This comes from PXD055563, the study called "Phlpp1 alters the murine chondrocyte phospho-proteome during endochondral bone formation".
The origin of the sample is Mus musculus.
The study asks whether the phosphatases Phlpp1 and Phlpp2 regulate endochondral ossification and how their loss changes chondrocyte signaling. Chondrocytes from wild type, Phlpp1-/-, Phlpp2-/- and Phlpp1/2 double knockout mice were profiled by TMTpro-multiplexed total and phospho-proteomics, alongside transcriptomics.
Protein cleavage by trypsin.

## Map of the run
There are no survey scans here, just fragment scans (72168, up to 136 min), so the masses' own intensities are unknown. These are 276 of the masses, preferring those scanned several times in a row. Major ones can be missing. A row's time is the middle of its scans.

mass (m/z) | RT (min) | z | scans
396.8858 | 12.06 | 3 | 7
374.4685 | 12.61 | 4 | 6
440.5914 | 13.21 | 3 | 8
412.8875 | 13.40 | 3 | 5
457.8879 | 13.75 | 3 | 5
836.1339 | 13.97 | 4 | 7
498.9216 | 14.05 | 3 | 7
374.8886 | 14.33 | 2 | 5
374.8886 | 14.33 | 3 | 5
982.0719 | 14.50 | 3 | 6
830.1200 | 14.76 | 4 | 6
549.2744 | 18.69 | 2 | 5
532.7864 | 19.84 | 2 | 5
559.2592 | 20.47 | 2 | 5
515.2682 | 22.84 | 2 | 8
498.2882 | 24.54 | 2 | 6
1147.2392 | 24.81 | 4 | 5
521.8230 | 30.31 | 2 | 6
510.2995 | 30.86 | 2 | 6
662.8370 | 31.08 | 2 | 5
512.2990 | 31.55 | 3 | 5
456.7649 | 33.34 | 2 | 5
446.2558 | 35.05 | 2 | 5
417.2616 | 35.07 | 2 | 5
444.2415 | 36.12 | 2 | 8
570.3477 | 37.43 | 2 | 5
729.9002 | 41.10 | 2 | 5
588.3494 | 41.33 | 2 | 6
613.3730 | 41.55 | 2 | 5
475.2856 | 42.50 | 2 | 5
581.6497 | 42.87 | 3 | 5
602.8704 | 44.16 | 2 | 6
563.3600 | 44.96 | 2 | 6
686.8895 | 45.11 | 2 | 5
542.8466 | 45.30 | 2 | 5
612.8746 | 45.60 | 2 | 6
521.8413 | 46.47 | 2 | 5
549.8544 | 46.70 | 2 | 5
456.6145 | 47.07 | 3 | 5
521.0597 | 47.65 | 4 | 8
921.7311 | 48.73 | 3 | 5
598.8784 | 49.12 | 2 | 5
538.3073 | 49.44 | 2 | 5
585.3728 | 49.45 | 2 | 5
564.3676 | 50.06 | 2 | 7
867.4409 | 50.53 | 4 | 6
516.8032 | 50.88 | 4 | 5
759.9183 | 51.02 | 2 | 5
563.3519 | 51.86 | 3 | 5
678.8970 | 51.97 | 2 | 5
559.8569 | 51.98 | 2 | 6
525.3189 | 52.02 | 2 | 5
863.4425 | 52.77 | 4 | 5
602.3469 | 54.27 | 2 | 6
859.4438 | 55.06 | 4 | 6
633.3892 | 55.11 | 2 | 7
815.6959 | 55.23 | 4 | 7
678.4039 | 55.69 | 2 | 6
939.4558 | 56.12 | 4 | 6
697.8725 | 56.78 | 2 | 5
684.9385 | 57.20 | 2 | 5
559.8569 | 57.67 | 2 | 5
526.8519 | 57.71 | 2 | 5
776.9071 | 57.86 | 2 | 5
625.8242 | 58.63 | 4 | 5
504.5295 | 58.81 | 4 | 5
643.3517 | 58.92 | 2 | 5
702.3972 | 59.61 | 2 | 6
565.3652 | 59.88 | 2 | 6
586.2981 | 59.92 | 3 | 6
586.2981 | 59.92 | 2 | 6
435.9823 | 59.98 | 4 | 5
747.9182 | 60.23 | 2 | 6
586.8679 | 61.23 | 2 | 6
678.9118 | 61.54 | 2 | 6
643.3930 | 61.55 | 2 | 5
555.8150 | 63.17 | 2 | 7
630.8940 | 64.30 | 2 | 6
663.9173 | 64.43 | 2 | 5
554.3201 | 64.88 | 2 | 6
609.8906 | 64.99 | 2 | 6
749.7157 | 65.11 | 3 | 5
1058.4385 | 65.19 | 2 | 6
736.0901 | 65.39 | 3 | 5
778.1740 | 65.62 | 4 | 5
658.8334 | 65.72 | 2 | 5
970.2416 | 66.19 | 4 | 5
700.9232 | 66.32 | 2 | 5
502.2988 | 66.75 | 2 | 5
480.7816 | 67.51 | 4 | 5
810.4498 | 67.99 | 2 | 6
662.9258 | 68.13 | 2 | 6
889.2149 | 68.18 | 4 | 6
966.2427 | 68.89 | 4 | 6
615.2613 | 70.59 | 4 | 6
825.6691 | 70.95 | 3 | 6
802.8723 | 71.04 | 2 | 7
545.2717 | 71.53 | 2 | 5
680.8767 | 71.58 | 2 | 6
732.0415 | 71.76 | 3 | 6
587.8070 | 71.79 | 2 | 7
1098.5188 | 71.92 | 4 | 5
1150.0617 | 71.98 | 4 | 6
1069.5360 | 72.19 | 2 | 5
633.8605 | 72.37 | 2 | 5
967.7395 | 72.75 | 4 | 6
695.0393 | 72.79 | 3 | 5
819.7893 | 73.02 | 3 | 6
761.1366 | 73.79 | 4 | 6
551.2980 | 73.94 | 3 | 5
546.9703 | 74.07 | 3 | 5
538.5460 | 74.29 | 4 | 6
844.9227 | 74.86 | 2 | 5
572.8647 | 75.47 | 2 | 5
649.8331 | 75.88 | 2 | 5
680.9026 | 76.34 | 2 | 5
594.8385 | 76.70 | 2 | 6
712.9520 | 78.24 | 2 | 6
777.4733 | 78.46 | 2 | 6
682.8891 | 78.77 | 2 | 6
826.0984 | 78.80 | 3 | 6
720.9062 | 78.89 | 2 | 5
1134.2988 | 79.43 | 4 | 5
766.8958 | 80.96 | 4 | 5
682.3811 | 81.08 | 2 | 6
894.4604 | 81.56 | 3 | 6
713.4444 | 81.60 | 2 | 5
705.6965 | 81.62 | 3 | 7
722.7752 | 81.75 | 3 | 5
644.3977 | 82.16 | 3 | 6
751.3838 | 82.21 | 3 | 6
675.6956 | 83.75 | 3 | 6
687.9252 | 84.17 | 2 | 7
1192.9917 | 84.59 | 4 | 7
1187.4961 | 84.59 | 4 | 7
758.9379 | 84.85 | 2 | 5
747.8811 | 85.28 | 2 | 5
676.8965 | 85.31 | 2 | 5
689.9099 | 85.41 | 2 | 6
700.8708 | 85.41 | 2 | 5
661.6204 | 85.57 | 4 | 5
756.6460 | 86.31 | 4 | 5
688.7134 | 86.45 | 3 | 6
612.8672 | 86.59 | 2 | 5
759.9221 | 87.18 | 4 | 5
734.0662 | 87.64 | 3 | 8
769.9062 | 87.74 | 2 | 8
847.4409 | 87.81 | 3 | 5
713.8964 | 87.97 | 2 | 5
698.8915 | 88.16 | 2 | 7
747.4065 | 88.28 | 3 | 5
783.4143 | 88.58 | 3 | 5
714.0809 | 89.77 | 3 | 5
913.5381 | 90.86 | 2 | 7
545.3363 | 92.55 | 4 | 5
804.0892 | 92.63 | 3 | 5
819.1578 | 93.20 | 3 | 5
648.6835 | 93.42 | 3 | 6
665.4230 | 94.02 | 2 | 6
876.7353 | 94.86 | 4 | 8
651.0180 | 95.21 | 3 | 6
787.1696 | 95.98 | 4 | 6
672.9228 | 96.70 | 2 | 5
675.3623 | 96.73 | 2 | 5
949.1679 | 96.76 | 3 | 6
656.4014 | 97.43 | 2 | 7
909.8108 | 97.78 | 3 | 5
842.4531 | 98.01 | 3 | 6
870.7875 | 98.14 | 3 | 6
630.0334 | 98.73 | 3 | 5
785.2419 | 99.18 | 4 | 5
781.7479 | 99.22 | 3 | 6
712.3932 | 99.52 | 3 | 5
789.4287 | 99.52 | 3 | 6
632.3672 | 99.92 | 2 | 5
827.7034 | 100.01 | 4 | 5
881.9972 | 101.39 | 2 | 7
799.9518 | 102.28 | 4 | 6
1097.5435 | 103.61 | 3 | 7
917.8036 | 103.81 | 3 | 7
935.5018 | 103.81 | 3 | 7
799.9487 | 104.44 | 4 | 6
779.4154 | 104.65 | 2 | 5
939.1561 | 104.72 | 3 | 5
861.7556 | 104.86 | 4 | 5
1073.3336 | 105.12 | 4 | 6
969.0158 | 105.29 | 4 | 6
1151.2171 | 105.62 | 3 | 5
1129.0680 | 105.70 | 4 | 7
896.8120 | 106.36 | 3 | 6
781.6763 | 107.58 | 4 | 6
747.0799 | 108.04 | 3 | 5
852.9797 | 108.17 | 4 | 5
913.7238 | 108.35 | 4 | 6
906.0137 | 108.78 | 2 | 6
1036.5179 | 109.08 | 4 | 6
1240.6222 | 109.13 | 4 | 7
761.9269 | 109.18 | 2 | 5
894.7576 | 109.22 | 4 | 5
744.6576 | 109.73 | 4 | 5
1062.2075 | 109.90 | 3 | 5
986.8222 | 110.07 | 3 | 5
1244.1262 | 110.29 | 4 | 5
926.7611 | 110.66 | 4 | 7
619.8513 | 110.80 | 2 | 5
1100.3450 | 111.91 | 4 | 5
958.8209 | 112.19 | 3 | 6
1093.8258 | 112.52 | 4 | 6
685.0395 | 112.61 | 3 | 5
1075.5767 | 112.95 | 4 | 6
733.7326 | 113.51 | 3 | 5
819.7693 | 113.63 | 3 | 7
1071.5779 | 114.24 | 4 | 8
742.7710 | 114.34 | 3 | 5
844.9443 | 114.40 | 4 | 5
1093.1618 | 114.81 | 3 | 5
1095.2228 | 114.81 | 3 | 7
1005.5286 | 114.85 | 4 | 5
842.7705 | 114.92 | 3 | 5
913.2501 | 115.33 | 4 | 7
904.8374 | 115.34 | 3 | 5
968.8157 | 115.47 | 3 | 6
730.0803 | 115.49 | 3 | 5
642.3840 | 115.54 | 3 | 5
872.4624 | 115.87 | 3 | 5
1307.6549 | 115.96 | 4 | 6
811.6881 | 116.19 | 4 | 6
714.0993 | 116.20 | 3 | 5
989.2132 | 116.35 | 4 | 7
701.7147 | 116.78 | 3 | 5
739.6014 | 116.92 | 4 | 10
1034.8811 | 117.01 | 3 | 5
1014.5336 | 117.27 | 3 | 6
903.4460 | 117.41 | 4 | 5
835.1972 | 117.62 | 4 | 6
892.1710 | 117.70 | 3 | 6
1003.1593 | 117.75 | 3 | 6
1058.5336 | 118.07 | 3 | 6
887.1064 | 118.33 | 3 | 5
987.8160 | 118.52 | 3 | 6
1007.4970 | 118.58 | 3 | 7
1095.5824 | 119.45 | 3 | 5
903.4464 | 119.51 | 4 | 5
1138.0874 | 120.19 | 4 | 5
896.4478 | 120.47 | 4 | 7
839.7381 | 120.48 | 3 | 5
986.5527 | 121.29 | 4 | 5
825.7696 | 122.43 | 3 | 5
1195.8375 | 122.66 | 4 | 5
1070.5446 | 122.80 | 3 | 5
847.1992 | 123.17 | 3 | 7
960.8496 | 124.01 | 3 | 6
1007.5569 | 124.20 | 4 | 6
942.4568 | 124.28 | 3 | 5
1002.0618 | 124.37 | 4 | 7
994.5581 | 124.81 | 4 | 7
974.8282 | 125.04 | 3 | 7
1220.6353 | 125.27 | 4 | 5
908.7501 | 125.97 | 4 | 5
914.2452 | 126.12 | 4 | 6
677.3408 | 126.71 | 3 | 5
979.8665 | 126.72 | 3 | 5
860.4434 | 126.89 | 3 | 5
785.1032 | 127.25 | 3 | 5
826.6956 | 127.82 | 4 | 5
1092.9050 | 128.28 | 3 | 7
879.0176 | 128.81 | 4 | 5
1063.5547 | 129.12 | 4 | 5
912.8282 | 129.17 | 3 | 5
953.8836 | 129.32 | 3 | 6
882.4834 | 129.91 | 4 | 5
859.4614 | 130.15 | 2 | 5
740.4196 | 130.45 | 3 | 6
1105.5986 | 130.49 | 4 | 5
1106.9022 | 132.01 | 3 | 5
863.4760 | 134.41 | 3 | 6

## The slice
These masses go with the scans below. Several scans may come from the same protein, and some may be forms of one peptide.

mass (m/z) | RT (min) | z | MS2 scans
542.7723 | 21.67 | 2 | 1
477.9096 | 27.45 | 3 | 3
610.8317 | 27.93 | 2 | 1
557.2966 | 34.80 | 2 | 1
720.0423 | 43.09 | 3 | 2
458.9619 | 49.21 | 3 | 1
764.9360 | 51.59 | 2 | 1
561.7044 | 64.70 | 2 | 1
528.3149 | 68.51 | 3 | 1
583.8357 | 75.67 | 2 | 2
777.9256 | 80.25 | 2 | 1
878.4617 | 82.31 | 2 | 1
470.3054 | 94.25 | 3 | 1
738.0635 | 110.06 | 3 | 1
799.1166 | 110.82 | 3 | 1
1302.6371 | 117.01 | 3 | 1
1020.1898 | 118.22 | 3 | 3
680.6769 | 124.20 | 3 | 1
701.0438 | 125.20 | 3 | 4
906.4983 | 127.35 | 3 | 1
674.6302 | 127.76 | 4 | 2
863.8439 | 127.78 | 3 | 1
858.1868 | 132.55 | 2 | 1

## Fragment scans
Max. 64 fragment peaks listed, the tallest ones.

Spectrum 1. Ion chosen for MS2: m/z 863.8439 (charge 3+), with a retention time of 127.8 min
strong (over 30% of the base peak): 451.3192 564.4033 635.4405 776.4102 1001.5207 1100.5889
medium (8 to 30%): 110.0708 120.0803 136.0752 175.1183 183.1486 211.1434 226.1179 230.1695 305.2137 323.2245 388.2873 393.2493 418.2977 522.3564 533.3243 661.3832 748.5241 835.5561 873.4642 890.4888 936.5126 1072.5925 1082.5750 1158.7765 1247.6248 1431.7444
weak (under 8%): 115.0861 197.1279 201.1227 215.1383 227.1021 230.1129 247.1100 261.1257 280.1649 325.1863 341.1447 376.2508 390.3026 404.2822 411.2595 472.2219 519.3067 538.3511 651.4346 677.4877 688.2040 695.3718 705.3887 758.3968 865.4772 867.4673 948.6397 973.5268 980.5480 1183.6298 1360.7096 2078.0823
Top hit: (+304.21)-IN(+0.98)QDPQVM(+15.99)LAPLISIALK(+304.21)
Chance of being right: 0.99
Peak assignments: 451.3192 [y1], 564.4033 [y2], 635.4405 [y3], 748.5241 [y4], 835.5561 [y5], 948.6397 [y6], 1158.7765 [y8], 418.2977 [b1], 533.3243 [b2], 661.3832 [b3], 776.4102 [b4], 873.4642 [b5], 1001.5207 [b6], 1100.5889 [b7], 1247.6248 [b8], 1360.7096 [b9], 1431.7444 [b10], 522.3564 [y7-H2O^2], 758.3968 [b4-H2O], 1082.5750 [b7-H2O], 1183.6298 [b8-CH4SO], 390.3026 [a1], 973.5268 [a6], 1072.5925 [a7], 183.1486 [int(PL-CO)], 201.1227 [int(IS)], 211.1434 [int(PL)], 226.1179 [int(PQ)], 247.1100 [int(VM(+15.99))], 261.1257 [int(M(+15.99)L)], 325.1863 [int(PQV)], 341.1447 [int(QDP)], 411.2595 [int(PLIS)], 472.2219 [int(PQVM(+15.99))], 305.2137 [whole tag]

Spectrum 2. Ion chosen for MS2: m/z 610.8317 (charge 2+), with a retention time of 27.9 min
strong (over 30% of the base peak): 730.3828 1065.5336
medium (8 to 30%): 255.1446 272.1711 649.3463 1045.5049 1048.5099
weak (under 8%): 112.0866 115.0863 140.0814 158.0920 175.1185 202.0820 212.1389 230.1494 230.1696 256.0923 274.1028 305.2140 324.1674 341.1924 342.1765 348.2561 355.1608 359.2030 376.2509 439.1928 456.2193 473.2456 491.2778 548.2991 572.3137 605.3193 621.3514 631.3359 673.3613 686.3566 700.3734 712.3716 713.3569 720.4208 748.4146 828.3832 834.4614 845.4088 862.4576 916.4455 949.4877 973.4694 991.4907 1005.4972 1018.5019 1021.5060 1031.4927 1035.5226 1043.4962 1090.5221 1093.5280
Top hit: (+304.21)-ADGTVNSPR
Chance of being right: 0.99
Peak assignments: 175.1185 [y1], 272.1711 [y2], 359.2030 [y3], 473.2456 [y4], 572.3137 [y5], 673.3613 [y6], 730.3828 [y7], 845.4088 [y8], 376.2509 [b1], 491.2778 [b2], 548.2991 [b3], 649.3463 [b4], 748.4146 [b5], 862.4576 [b6], 949.4877 [b7], 158.0920 [y1-NH3], 255.1446 [y2-NH3], 341.1924 [y3-H2O], 342.1765 [y3-NH3], 456.2193 [y4-NH3], 712.3716 [y7-H2O], 713.3569 [y7-NH3], 828.3832 [y8-NH3], 631.3359 [b4-H2O], 348.2561 [a1], 621.3514 [a4], 720.4208 [a5], 834.4614 [a6], 202.0820 [int(NS)], 256.0923 [int(DGT-H2O)], 274.1028 [int(DGT)], 112.0866 [Imm-R-NH3], 305.2140 [whole tag]

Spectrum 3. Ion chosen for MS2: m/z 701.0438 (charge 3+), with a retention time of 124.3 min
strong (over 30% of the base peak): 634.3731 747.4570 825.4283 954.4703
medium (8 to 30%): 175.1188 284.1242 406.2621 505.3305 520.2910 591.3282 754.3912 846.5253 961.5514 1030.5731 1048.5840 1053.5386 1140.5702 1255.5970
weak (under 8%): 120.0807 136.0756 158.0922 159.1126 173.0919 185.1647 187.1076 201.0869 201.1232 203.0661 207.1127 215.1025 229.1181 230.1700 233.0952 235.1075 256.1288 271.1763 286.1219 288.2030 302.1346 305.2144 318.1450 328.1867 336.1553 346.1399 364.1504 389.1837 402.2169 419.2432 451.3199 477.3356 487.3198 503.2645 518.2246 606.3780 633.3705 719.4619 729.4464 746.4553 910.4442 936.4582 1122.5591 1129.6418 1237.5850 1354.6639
Top hit: (+304.21)-TVEIVDSVEAYATMLR
Chance of being right: 0.99
Peak assignments: 175.1188 [y1], 288.2030 [y2], 419.2432 [y3], 520.2910 [y4], 591.3282 [y5], 754.3912 [y6], 825.4283 [y7], 954.4703 [y8], 1053.5386 [y9], 1140.5702 [y10], 1255.5970 [y11], 1354.6639 [y12], 406.2621 [b1], 505.3305 [b2], 634.3731 [b3], 747.4570 [b4], 846.5253 [b5], 961.5514 [b6], 1048.5840 [b7], 158.0922 [y1-NH3], 271.1763 [y2-NH3], 402.2169 [y3-NH3], 503.2645 [y4-NH3], 936.4582 [y8-H2O], 1122.5591 [y10-H2O], 1237.5850 [y11-H2O], 487.3198 [b2-H2O], 729.4464 [b4-H2O], 1030.5731 [b7-H2O], 1129.6418 [b8-H2O], 477.3356 [a2], 606.3780 [a3], 719.4619 [a4], 159.1126 [int(SV-CO)], 173.0919 [int(AT)], 187.1076 [int(SV)], 201.0869 [int(EA)], 201.1232 [int(VE-CO)], 203.0661 [int(DS)], 207.1127 [int(AY-CO)], 215.1025 [int(VD)], 229.1181 [int(VE)], 233.0952 [int(TM)], 235.1075 [int(AY)], 284.1242 [int(VDS-H2O)], 302.1346 [int(VDS)], 318.1450 [int(YAT-H2O)], 328.1867 [int(IVD)], 336.1553 [int(YAT)], 346.1399 [int(EAY-H2O)], 364.1504 [int(EAY)], 136.0756 [Imm-Y], 305.2144 [whole tag]

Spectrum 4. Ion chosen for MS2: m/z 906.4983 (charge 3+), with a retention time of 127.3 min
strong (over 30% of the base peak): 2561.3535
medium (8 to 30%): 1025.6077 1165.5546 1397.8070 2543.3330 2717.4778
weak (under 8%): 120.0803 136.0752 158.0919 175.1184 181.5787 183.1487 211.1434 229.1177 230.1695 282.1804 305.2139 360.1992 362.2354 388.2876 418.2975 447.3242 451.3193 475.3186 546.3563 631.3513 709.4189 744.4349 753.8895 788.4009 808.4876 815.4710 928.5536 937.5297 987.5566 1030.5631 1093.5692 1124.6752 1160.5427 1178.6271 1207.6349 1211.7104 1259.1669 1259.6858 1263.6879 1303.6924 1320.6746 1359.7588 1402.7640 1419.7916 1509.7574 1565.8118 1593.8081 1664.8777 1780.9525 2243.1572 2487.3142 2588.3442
Top hit: (+304.21)-GIAYVEFVDVSSVPLAIGLTGQR with a sodium ion in place of a proton (+21.982 Da) (unlocalised)
Chance of being right: 0.90
Peak assignments: 175.1184 [y1], 360.1992 [y3], 631.3513 [y6], 744.4349 [y7], 815.4710 [y8], 928.5536 [y9], 1025.6077 [y10], 1124.6752 [y11], 1211.7104 [y12], 1397.8070 [y14], 1780.9525 [y17], 2243.1572 [y21], 1178.6271 [y22^2], 362.2354 [b1], 475.3186 [b2], 546.3563 [b3], 709.4189 [b4], 808.4876 [b5], 937.5297 [b6], 1320.6746 [b9], 1593.8081 [b12], 158.0919 [y1-NH3], 447.3242 [a2], 1565.8118 [a12], 2717.4778 [p], 282.1804 [int(PLA)], 120.0803 [Imm-F], 136.0752 [Imm-Y], 305.2139 [whole tag]

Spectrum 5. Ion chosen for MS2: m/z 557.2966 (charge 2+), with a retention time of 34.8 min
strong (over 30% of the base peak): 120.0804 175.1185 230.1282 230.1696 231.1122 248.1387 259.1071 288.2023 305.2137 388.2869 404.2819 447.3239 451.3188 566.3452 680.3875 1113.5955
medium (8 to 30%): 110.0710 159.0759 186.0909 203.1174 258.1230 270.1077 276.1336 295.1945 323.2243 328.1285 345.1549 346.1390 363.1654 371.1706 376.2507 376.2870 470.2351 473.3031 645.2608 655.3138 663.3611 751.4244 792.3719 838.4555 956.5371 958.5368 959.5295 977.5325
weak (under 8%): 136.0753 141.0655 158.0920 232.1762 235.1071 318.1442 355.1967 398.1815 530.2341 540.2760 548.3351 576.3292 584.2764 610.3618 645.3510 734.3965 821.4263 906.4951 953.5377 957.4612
Top hit: QFSANDK(+304.21)
Chance of being right: 0.99
Peak assignments: 451.3188 [y1], 566.3452 [y2], 680.3875 [y3], 751.4244 [y4], 838.4555 [y5], 276.1336 [b2], 363.1654 [b3], 548.3351 [y2-H2O], 663.3611 [y3-NH3], 734.3965 [y4-NH3], 821.4263 [y5-NH3], 258.1230 [b2-H2O], 259.1071 [b2-NH3], 345.1549 [b3-H2O], 346.1390 [b3-NH3], 530.2341 [b5-H2O], 645.2608 [b6-H2O], 248.1387 [a2], 120.0804 [Imm-F], 305.2137 [whole tag]

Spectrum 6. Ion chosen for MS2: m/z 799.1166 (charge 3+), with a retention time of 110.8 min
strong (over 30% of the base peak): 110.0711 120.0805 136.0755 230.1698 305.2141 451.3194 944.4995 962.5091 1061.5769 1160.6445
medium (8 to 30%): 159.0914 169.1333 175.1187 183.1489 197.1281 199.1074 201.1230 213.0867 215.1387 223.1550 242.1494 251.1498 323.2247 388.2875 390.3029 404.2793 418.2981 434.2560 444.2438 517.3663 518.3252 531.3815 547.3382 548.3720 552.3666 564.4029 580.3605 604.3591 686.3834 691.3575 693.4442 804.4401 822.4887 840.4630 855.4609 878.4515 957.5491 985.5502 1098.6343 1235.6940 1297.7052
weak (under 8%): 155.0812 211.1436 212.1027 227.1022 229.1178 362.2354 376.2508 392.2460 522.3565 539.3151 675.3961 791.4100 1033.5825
Top hit: (+304.21)-SSPDLTGVVHIYEELK(+304.21)
Chance of being right: 0.99
Peak assignments: 451.3194 [y1], 564.4029 [y2], 693.4442 [y3], 822.4887 [y4], 985.5502 [y5], 1098.6343 [y6], 1235.6940 [y7], 392.2460 [b1], 691.3575 [b4], 804.4401 [b5], 962.5091 [b7], 1061.5769 [b8], 1160.6445 [b9], 1297.7052 [b10], 944.4995 [b7-H2O], 1033.5825 [a8], 197.1281 [int(LT-H2O)], 201.1230 [int(DL-CO)], 213.0867 [int(PD)], 215.1387 [int(LT)], 223.1550 [int(HI-CO)], 229.1178 [int(DL)], 251.1498 [int(HI)], 110.0711 [Imm-H], 136.0755 [Imm-Y], 305.2141 [whole tag]

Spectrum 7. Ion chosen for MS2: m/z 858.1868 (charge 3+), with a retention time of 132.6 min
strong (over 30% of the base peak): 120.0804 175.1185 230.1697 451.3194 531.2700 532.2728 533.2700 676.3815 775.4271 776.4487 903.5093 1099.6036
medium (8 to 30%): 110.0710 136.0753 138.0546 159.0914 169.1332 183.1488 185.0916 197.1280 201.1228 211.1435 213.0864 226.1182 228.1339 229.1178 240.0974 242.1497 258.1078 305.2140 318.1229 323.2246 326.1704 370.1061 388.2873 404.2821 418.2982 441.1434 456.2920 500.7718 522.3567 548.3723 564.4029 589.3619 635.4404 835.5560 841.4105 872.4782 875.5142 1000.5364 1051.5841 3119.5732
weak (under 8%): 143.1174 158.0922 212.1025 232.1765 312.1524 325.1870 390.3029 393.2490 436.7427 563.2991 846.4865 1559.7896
Relative to scan 1, this peptide measures about 16.97 Da lighter. Recurring here: scan 1's b1, y1, y2, y3 and y5.
Top hit: (+304.21)-INQDPQVMLAPLISIALK(+304.21)
Chance of being right: 0.99
Peak assignments: 451.3194 [y1], 564.4029 [y2], 635.4404 [y3], 835.5560 [y5], 418.2982 [b1], 775.4271 [b4], 872.4782 [b5], 1000.5364 [b6], 1099.6036 [b7], 522.3567 [y7-H2O^2], 390.3029 [a1], 325.1870 [int(PQV)], 305.2140 [whole tag]

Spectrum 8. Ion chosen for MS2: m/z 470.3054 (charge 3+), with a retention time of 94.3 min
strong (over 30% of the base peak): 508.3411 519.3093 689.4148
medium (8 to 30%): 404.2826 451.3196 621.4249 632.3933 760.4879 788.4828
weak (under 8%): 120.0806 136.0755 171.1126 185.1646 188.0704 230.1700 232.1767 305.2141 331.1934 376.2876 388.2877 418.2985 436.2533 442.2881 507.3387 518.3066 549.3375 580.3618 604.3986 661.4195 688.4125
Top hit: (+304.21)-VDLGVLGK(+304.21)
Chance of being right: 0.99
Peak assignments: 451.3196 [y1], 508.3411 [y2], 621.4249 [y3], 404.2826 [b1], 519.3093 [b2], 632.3933 [b3], 689.4148 [b4], 788.4828 [b5], 760.4879 [y5-NH3], 376.2876 [a1], 604.3986 [a3], 661.4195 [a4], 171.1126 [int(LG)], 305.2141 [whole tag]

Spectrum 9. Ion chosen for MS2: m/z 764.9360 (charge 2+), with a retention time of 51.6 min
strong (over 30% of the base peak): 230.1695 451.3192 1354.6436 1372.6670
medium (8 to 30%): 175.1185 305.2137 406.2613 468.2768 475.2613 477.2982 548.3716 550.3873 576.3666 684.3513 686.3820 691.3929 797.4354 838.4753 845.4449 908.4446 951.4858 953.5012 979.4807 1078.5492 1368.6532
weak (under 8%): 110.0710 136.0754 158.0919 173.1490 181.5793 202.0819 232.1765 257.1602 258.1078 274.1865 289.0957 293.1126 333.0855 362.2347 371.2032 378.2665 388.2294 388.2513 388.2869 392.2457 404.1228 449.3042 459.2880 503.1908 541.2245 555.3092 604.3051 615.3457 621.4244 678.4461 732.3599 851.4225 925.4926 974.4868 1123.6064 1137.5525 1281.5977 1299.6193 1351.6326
Top hit: (+304.21)-TAVDC(+57.02)GAVK(+304.21)
Chance of being right: 0.99
Peak assignments: 451.3192 [y1], 550.3873 [y2], 621.4244 [y3], 678.4461 [y4], 838.4753 [y5], 953.5012 [y6], 1123.6064 [y8], 406.2613 [b1], 477.2982 [b2], 576.3666 [b3], 691.3929 [b4], 851.4225 [b5], 908.4446 [b6], 979.4807 [b7], 1078.5492 [b8], 459.2880 [b2-H2O], 378.2665 [a1], 449.3042 [a2], 548.3716 [a3], 951.4858 [a7], 289.0957 [int(C(+57.02)GA)], 333.0855 [int(DC(+57.02)G)], 404.1228 [int(DC(+57.02)GA)], 305.2137 [whole tag]

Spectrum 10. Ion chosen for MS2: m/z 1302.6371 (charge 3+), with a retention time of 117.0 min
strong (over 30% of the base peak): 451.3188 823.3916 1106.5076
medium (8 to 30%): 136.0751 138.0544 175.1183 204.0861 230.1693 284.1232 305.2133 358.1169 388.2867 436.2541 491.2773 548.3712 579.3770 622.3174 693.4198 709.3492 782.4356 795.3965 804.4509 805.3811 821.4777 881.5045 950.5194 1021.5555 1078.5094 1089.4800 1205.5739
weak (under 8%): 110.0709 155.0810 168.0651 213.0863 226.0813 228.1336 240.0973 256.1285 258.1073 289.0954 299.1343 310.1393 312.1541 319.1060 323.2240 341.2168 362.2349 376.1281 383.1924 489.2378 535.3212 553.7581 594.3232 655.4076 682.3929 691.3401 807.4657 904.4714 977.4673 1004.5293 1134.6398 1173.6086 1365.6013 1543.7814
Top hit: (+304.21)-GEMSNPGEVC(+57.02)SALNLC(+57.02)QSLQEYLAEQNQK(+304.21)
Chance of being right: 0.99
Peak assignments: 451.3188 [y1], 579.3770 [y2], 693.4198 [y3], 821.4777 [y4], 950.5194 [y5], 1021.5555 [y6], 1134.6398 [y7], 362.2349 [b1], 491.2773 [b2], 622.3174 [b3], 709.3492 [b4], 823.3916 [b5], 977.4673 [b7], 1106.5076 [b8], 1205.5739 [b9], 1365.6013 [b10], 804.4509 [y4-NH3], 1004.5293 [y6-NH3], 691.3401 [b4-H2O], 805.3811 [b5-H2O], 1089.4800 [b8-NH3], 594.3232 [a3], 795.3965 [a5], 1078.5094 [a8], 155.0810 [int(PG)], 228.1336 [int(LN)], 240.0973 [int(QE-H2O)], 258.1073 [int(QE)], 284.1232 [int(PGE)], 289.0954 [int(C(+57.02)Q)], 299.1343 [int(SNP)], 319.1060 [int(C(+57.02)SA)], 341.2168 [int(LNL)], 358.1169 [int(C(+57.02)QS-H2O)], 376.1281 [int(C(+57.02)QS)], 383.1924 [int(PGEV)], 136.0751 [Imm-Y], 305.2133 [whole tag]

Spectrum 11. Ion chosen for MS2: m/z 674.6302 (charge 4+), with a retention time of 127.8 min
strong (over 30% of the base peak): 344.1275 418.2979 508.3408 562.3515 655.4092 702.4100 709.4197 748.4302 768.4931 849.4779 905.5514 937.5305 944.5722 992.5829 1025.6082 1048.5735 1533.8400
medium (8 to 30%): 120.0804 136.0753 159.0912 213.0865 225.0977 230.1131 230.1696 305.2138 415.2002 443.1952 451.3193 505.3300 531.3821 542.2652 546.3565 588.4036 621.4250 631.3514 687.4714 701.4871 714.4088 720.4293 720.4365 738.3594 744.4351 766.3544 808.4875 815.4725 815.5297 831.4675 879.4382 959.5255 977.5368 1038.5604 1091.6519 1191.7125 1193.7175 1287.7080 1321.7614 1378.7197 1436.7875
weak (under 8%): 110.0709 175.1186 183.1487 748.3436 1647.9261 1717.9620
Compared with scan 4, the neutral mass is about 21.98 Da lighter. Recurring here: scan 4's b4, b5, b6, y1, y6, y7, y8 and y10.
Top hit: (+304.21)-GIAYVEFVDVSSVPLAIGLTGQR
Chance of being right: 0.90
Peak assignments: 175.1186 [y1], 631.3514 [y6], 744.4351 [y7], 815.4725 [y8], 1025.6082 [y10], 546.3565 [b3], 709.4197 [b4], 808.4875 [b5], 937.5305 [b6], 120.0804 [Imm-F], 136.0753 [Imm-Y], 305.2138 [whole tag]
Probable co-eluting peptide: (+304.21)-ISGWTQALPDMVVSHLFGK(+304.21), charge 4, m/z 674.38; its peaks: 451.3193 [y1], 505.3300 [b2], 508.3408 [y2], 562.3515 [b3], 655.4092 [y3], 748.4302 [b4], 768.4931 [y4], 849.4779 [b5], 905.5514 [y5], 977.5368 [b6], 992.5829 [y6], 1048.5735 [b7], 1091.6519 [y7], 1321.7614 [y9], 1436.7875 [y10], 1533.8400 [y11], 1717.9620 [y13]

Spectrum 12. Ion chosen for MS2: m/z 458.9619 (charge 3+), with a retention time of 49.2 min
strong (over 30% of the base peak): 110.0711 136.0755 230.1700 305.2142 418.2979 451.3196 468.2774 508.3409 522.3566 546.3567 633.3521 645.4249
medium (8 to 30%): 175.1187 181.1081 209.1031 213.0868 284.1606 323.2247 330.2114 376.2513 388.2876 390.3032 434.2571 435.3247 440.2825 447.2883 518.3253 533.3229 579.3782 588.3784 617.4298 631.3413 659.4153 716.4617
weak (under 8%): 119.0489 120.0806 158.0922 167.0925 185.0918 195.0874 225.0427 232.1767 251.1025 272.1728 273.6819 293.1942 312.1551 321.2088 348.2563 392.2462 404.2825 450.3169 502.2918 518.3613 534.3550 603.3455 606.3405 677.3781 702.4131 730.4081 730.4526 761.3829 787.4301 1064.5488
Top hit: (+304.21)-LQVAHAK(+304.21)
Chance of being right: 0.99
Peak assignments: 451.3196 [y1], 522.3566 [y2], 659.4153 [y3], 330.2114 [y3^2], 730.4526 [y4], 418.2979 [b1], 546.3567 [b2], 645.4249 [b3], 716.4617 [b4], 390.3032 [a1], 518.3613 [a2], 617.4298 [a3], 181.1081 [int(AH-CO)], 209.1031 [int(AH)], 110.0711 [Imm-H], 305.2142 [whole tag]

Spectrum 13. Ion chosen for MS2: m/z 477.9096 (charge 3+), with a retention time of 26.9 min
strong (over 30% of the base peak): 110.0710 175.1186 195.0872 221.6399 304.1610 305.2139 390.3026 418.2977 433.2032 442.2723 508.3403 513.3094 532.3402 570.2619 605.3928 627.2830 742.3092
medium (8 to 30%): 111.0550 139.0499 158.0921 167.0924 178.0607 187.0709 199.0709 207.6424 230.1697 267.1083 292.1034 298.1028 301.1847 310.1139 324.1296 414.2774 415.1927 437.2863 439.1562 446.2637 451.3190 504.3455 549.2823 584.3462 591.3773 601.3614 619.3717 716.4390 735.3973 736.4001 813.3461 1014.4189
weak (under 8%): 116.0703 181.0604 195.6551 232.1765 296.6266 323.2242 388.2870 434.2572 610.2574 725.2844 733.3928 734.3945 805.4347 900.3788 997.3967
Top hit: (+304.21)-LNSAN(+0.98)GHEER
Chance of being right: 0.99
Peak assignments: 175.1186 [y1], 304.1610 [y2], 433.2032 [y3], 570.2619 [y4], 627.2830 [y5], 742.3092 [y6], 813.3461 [y7], 900.3788 [y8], 1014.4189 [y9], 418.2977 [b1], 532.3402 [b2], 619.3717 [b3], 805.4347 [b5], 158.0921 [y1-NH3], 415.1927 [y3-H2O], 610.2574 [y5-NH3], 725.2844 [y6-NH3], 997.3967 [y9-NH3], 601.3614 [b3-H2O], 390.3026 [a1], 504.3455 [a2], 591.3773 [a3], 167.0924 [int(GH-CO)], 187.0709 [int(AN(+0.98))], 195.0872 [int(GH)], 267.1083 [int(HE)], 310.1139 [int(N(+0.98)GH)], 324.1296 [int(GHE)], 439.1562 [int(N(+0.98)GHE)], 110.0710 [Imm-H], 305.2139 [whole tag]

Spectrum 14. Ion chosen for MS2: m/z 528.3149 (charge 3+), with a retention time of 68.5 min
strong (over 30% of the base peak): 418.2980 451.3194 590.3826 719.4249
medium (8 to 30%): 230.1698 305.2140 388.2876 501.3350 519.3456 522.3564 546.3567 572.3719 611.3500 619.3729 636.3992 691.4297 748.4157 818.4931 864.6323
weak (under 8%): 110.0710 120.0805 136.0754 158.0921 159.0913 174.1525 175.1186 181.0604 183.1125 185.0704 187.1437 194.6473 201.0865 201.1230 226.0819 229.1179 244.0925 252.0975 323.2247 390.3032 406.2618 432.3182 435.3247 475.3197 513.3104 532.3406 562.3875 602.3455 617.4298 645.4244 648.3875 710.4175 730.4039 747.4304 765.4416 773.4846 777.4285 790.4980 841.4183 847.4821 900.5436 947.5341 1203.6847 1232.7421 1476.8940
Top hit: (+304.21)-LTAEVENAK(+304.21)
Chance of being right: 0.99
Peak assignments: 451.3194 [y1], 522.3564 [y2], 636.3992 [y3], 765.4416 [y4], 418.2980 [b1], 519.3456 [b2], 590.3826 [b3], 719.4249 [b4], 818.4931 [b5], 947.5341 [b6], 619.3729 [y3-NH3], 747.4304 [y4-H2O], 748.4157 [y4-NH3], 847.4821 [y5-NH3], 501.3350 [b2-H2O], 572.3719 [b3-H2O], 390.3032 [a1], 562.3875 [a3], 691.4297 [a4], 790.4980 [a5], 201.0865 [int(AE)], 201.1230 [int(EV-CO)], 226.0819 [int(EN-H2O)], 229.1179 [int(EV)], 244.0925 [int(EN)], 305.2140 [whole tag]

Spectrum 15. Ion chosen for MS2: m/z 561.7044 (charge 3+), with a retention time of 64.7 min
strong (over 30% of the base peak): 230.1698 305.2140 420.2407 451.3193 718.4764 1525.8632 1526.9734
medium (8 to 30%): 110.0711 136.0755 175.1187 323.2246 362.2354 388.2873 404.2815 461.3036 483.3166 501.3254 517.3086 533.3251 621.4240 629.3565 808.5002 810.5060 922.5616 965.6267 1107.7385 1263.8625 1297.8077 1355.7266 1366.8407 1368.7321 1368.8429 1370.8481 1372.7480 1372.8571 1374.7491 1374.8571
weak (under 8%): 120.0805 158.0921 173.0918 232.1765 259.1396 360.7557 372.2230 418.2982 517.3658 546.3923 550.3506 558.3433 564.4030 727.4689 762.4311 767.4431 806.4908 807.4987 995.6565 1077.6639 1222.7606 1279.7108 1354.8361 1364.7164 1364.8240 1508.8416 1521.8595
Top hit: (+304.21)-DIK(+304.21)PGLK(+304.21)
Chance of being right: 0.99
Peak assignments: 451.3193 [y1], 564.4030 [y2], 621.4240 [y3], 718.4764 [y4], 1263.8625 [y6], 420.2407 [b1], 533.3251 [b2], 965.6267 [b3], 483.3166 [b3^2], 546.3923 [y2-H2O], 305.2140 [whole tag]

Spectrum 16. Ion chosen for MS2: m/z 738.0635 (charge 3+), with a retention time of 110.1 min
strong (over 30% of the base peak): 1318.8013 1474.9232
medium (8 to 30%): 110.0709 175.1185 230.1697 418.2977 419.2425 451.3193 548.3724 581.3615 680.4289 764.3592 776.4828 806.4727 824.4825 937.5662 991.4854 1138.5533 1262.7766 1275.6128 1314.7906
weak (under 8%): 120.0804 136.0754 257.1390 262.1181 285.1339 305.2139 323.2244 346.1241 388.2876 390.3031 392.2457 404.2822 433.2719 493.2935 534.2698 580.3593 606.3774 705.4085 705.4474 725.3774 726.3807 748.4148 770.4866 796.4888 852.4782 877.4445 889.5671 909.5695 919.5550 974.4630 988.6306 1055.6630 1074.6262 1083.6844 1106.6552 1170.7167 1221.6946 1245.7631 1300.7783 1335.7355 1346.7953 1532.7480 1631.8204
Top hit: (+304.21)-LYVGSLHFNITEDMLR
Chance of being right: 0.99
Peak assignments: 175.1185 [y1], 419.2425 [y3], 534.2698 [y4], 764.3592 [y6], 877.4445 [y7], 991.4854 [y8], 1138.5533 [y9], 1275.6128 [y10], 1532.7480 [y13], 1631.8204 [y14], 418.2977 [b1], 581.3615 [b2], 680.4289 [b3], 824.4825 [b5], 937.5662 [b6], 1074.6262 [b7], 1221.6946 [b8], 1335.7355 [b9], 974.4630 [y8-NH3], 806.4727 [b5-H2O], 919.5550 [b6-H2O], 390.3031 [a1], 796.4888 [a5], 909.5695 [a6], 257.1390 [int(HF-CO)], 262.1181 [int(FN)], 285.1339 [int(HF)], 346.1241 [int(TED)], 110.0709 [Imm-H], 120.0804 [Imm-F], 136.0754 [Imm-Y], 305.2139 [whole tag]
Probable co-eluting peptide: (+304.21)-STLVAIVVGVGR, charge 2, m/z 737.97; its peaks: 493.2935 [b2], 606.3774 [b3], 705.4474 [b4], 770.4866 [y8], 776.4828 [b5], 889.5671 [b6], 988.6306 [b7], 1083.6844 [y11]

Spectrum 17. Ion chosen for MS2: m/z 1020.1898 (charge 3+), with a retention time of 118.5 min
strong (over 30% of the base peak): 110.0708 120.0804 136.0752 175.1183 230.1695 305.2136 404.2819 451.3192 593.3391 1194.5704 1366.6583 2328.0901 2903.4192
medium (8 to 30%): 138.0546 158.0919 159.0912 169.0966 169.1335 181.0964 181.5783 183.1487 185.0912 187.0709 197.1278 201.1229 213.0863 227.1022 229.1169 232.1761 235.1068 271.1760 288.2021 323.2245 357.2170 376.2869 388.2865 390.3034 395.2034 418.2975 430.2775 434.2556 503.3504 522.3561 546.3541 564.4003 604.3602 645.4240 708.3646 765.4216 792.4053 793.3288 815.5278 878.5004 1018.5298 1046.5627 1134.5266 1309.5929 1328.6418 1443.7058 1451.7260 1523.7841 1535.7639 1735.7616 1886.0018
Top hit: (+304.21)-VVLDGEEVQIDILDTAGQEDYAAIR + a sodium ion in place of a proton (+21.982 Da) (site open)
Chance of being right: 0.90
Peak assignments: 175.1183 [y1], 288.2021 [y2], 430.2775 [y4], 593.3391 [y5], 708.3646 [y6], 1194.5704 [y11], 1309.5929 [y12], 1535.7639 [y14], 2328.0901 [y21], 404.2819 [b1], 503.3504 [b2], 1046.5627 [b7], 1523.7841 [b11], 158.0919 [y1-NH3], 271.1760 [y2-NH3], 376.2869 [a1], 136.0752 [Imm-Y], 305.2136 [whole tag]

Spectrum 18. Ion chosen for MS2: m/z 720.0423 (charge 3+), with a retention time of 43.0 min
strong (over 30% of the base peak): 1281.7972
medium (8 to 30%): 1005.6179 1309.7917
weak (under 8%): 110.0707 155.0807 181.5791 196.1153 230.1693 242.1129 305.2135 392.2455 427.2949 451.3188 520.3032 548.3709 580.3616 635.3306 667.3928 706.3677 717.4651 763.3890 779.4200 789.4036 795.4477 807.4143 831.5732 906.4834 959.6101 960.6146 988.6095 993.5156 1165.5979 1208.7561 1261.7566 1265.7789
Top hit: (+304.21)-SQDATVSPGSEQSEK(+304.21)
Chance of being right: 0.99
Peak assignments: 451.3188 [y1], 580.3616 [y2], 667.3928 [y3], 795.4477 [y4], 1165.5979 [y8], 392.2455 [b1], 520.3032 [b2], 635.3306 [b3], 706.3677 [b4], 807.4143 [b5], 906.4834 [b6], 993.5156 [b7], 789.4036 [b5-H2O], 779.4200 [a5], 305.2135 [whole tag]

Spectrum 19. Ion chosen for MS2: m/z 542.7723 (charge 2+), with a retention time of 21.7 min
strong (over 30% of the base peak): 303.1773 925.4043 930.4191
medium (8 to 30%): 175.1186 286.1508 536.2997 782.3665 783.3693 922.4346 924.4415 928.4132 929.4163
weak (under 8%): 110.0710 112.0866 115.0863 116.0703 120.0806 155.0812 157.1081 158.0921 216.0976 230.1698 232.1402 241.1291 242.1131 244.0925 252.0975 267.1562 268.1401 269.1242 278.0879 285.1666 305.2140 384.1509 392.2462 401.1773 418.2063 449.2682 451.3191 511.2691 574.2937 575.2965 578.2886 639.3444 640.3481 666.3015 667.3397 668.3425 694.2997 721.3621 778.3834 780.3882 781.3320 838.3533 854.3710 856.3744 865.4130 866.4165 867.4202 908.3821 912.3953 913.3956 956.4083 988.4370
Top hit: (+304.21)-SGSMDQR
Chance of being right: 0.99
Peak assignments: 175.1186 [y1], 303.1773 [y2], 418.2063 [y3], 392.2462 [b1], 449.2682 [b2], 536.2997 [b3], 667.3397 [b4], 782.3665 [b5], 157.1081 [y1-H2O], 158.0921 [y1-NH3], 285.1666 [y2-H2O], 286.1508 [y2-NH3], 401.1773 [y3-NH3], 639.3444 [a4], 112.0866 [Imm-R-NH3], 305.2140 [whole tag]

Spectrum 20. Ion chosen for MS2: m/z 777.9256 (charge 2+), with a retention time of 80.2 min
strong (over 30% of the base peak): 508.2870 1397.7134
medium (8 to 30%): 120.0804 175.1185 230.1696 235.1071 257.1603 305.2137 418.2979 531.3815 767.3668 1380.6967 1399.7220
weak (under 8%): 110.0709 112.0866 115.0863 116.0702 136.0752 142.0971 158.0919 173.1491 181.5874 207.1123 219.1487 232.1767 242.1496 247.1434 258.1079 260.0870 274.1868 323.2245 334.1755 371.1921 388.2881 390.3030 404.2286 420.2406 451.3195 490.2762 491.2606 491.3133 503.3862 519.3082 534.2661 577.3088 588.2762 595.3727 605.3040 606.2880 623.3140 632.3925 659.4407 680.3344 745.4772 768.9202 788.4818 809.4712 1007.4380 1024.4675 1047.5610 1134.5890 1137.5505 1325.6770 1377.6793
Top hit: (+304.21)-LLQESGN(+0.98)SFVR
Chance of being right: 0.99
Peak assignments: 175.1185 [y1], 274.1868 [y2], 508.2870 [y4], 623.3140 [y5], 680.3344 [y6], 767.3668 [y7], 1024.4675 [y9], 1137.5505 [y10], 418.2979 [b1], 531.3815 [b2], 659.4407 [b3], 788.4818 [b4], 1047.5610 [b7], 1134.5890 [b8], 158.0919 [y1-NH3], 257.1603 [y2-NH3], 404.2286 [y3-NH3], 490.2762 [y4-H2O], 491.2606 [y4-NH3], 605.3040 [y5-H2O], 606.2880 [y5-NH3], 1007.4380 [y9-NH3], 390.3030 [a1], 503.3862 [a2], 768.9202 [p-H2O^2], 207.1123 [int(SF-CO)], 219.1487 [int(FV-CO)], 235.1071 [int(SF)], 242.1496 [int(LQ)], 247.1434 [int(FV)], 258.1079 [int(QE)], 260.0870 [int(SGN(+0.98))], 334.1755 [int(SFV)], 371.1921 [int(LQE)], 112.0866 [Imm-R-NH3], 120.0804 [Imm-F], 305.2137 [whole tag]

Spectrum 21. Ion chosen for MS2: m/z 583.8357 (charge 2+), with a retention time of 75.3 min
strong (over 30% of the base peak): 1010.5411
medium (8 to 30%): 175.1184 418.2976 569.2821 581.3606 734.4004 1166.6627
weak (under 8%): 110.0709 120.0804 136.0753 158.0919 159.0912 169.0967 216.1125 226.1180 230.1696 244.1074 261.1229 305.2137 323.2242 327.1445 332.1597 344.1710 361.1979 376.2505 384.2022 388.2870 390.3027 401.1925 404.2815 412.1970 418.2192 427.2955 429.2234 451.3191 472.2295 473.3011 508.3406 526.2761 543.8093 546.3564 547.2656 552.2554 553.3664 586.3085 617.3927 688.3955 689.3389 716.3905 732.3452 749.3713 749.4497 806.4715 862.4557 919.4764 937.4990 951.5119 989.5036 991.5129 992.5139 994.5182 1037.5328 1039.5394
Top hit: (+304.21)-IYPAGWR
Chance of being right: 0.99
Peak assignments: 175.1184 [y1], 361.1979 [y2], 418.2192 [y3], 586.3085 [y5], 749.3713 [y6], 418.2976 [b1], 581.3606 [b2], 749.4497 [b4], 806.4715 [b5], 158.0919 [y1-NH3], 344.1710 [y2-NH3], 401.1925 [y3-NH3], 472.2295 [y4-NH3], 569.2821 [y5-NH3], 732.3452 [y6-NH3], 390.3027 [a1], 553.3664 [a2], 1166.6627 [p], 226.1180 [int(PAG)], 332.1597 [int(YPA)], 412.1970 [int(PAGW)], 136.0753 [Imm-Y], 159.0912 [Imm-W], 305.2137 [whole tag]

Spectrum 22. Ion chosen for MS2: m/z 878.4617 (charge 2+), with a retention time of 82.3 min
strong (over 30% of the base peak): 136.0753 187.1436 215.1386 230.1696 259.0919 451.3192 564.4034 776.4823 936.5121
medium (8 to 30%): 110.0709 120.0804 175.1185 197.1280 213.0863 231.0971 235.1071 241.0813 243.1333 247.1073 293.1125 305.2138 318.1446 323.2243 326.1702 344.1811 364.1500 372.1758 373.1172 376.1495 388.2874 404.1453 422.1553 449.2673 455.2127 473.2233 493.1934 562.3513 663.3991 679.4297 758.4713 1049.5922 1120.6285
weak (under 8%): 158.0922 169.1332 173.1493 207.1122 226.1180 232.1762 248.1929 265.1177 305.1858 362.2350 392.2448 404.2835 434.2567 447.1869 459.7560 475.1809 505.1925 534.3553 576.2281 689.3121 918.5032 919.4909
Top hit: TIEEYAIC(+57.02)PDLK(+304.21)
Chance of being right: 0.99
Peak assignments: 451.3192 [y1], 564.4034 [y2], 679.4297 [y3], 776.4823 [y4], 936.5121 [y5], 1049.5922 [y6], 1120.6285 [y7], 215.1386 [b2], 344.1811 [b3], 473.2233 [b4], 758.4713 [y4-H2O], 918.5032 [y5-H2O], 919.4909 [y5-NH3], 197.1280 [b2-H2O], 326.1702 [b3-H2O], 455.2127 [b4-H2O], 689.3121 [b6-H2O], 187.1436 [a2], 207.1122 [int(YA-CO)], 213.0863 [int(PD)], 231.0971 [int(EE-CO)], 235.1071 [int(YA)], 241.0813 [int(EE-H2O)], 243.1333 [int(IE)], 259.0919 [int(EE)], 265.1177 [int(EY-CO)], 293.1125 [int(EY)], 364.1500 [int(EYA)], 372.1758 [int(IEE)], 373.1172 [int(C(+57.02)PD)], 404.1453 [int(EEY-H2O)], 422.1553 [int(EEY)], 493.1934 [int(EEYA)], 136.0753 [Imm-Y], 305.2138 [whole tag]

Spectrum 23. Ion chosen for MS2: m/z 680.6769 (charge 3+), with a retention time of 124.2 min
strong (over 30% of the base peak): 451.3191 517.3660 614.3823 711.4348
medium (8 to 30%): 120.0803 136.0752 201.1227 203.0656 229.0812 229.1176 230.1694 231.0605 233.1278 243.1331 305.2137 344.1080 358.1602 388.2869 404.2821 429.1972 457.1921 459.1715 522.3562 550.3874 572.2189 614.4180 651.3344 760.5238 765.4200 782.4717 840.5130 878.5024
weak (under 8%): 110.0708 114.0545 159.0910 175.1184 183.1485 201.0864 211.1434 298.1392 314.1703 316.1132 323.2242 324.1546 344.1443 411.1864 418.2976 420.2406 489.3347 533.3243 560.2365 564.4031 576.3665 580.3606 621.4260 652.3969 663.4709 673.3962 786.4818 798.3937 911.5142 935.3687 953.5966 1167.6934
Top hit: (+42.01)-ADDIDIEAMLEAPYK(+304.21)
Chance of being right: 0.99
Peak assignments: 451.3191 [y1], 614.3823 [y2], 711.4348 [y3], 782.4717 [y4], 911.5142 [y5], 114.0545 [b1], 229.0812 [b2], 344.1080 [b3], 457.1921 [b4], 572.2189 [b5], 201.0864 [a2], 316.1132 [a3], 429.1972 [a4], 201.1227 [int(DI-CO)], 203.0656 [int(DD-CO)], 229.1176 [int(DI)], 231.0605 [int(DD)], 243.1331 [int(IE)], 298.1392 [int(EAP)], 314.1703 [int(IEA)], 344.1443 [int(DDI)], 358.1602 [int(DIE)], 459.1715 [int(DDID)], 136.0752 [Imm-Y], 305.2137 [whole tag]

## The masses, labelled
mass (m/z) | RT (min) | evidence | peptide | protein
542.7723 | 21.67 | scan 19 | (+304.21)-SGSMDQR | Plcd1
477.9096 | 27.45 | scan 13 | (+304.21)-LNSAN(+0.98)GHEER | Rbm39
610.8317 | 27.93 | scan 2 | (+304.21)-ADGTVNSPR | Tbc1d4
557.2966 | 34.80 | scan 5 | QFSANDK(+304.21) | Pgm1
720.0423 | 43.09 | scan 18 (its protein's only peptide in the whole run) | (+304.21)-SQDATVSPGSEQSEK(+304.21) | Zc3hc1 (rests on one peptide)
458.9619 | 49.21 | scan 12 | (+304.21)-LQVAHAK(+304.21) | Tbc1d4
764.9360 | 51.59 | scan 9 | (+304.21)-TAVDC(+57.02)GAVK(+304.21) | Psap
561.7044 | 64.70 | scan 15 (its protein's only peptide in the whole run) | (+304.21)-DIK(+304.21)PGLK(+304.21) | Nabp2 (rests on one peptide)
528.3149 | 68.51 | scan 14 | (+304.21)-LTAEVENAK(+304.21) | -
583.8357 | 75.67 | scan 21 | (+304.21)-IYPAGWR | Plcd1
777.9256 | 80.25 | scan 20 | (+304.21)-LLQESGN(+0.98)SFVR | Plcd1
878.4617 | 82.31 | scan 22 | TIEEYAIC(+57.02)PDLK(+304.21) | Pgm1
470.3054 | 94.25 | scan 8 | (+304.21)-VDLGVLGK(+304.21) | Pgm1
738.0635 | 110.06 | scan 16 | (+304.21)-LYVGSLHFNITEDMLR | Rbm39
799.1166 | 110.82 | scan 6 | (+304.21)-SSPDLTGVVHIYEELK(+304.21) | Tom1l2
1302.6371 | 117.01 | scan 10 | (+304.21)-GEMSNPGEVC(+57.02)SALNLC(+57.02)QSLQEYLAEQNQK(+304.21) | Psap
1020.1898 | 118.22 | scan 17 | (+304.21)-VVLDGEEVQIDILDTAGQEDYAAIR + a sodium ion in place of a proton (+21.982 Da) (site open) | Rala (or a close relative)
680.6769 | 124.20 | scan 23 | (+42.01)-ADDIDIEAMLEAPYK(+304.21) | Rbm39
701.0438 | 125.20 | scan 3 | (+304.21)-TVEIVDSVEAYATMLR | Pgm1
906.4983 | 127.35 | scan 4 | (+304.21)-GIAYVEFVDVSSVPLAIGLTGQR plus a sodium ion in place of a proton (+21.982 Da), site not determined | Rbm39
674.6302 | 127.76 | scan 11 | (+304.21)-GIAYVEFVDVSSVPLAIGLTGQR | Rbm39
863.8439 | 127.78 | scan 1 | (+304.21)-IN(+0.98)QDPQVM(+15.99)LAPLISIALK(+304.21) | Pgm1
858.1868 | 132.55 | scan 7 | (+304.21)-INQDPQVMLAPLISIALK(+304.21) | Pgm1

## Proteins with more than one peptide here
- Scans 1, 3, 5, 7, 8 and 22: 5 peptides of Phosphoglucomutase-1 (Pgm1, Q9D0F9). These scans cover residues 153-172, 185-200, 458-464 and 528-545 of its 562 residues.
- Scans 2 and 12: 2 peptides of TBC1 domain family member 4 (Tbc1d4, Q8BYJ6). These scans cover residues 270-278 and 1229-1235 of its 1307 residues.
- Scans 4, 11, 13, 16 and 23: 4 peptides of RNA-binding protein 39 (Rbm39, Q8VH51). These scans cover residues 2-16, 22-31, 195-217 and 252-267 of its 530 residues.
- Scans 9 and 10: 2 peptides of Prosaposin (Psap, Q61207). These scans cover residues 38-46 and 123-151 of its 557 residues.
- Scans 19, 20 and 21: 3 peptides of 1-phosphatidylinositol 4,5-bisphosphate phosphodiesterase delta-1 (Plcd1, Q8R3B1). These scans cover residues 132-138, 531-541 and 550-556 of its 756 residues.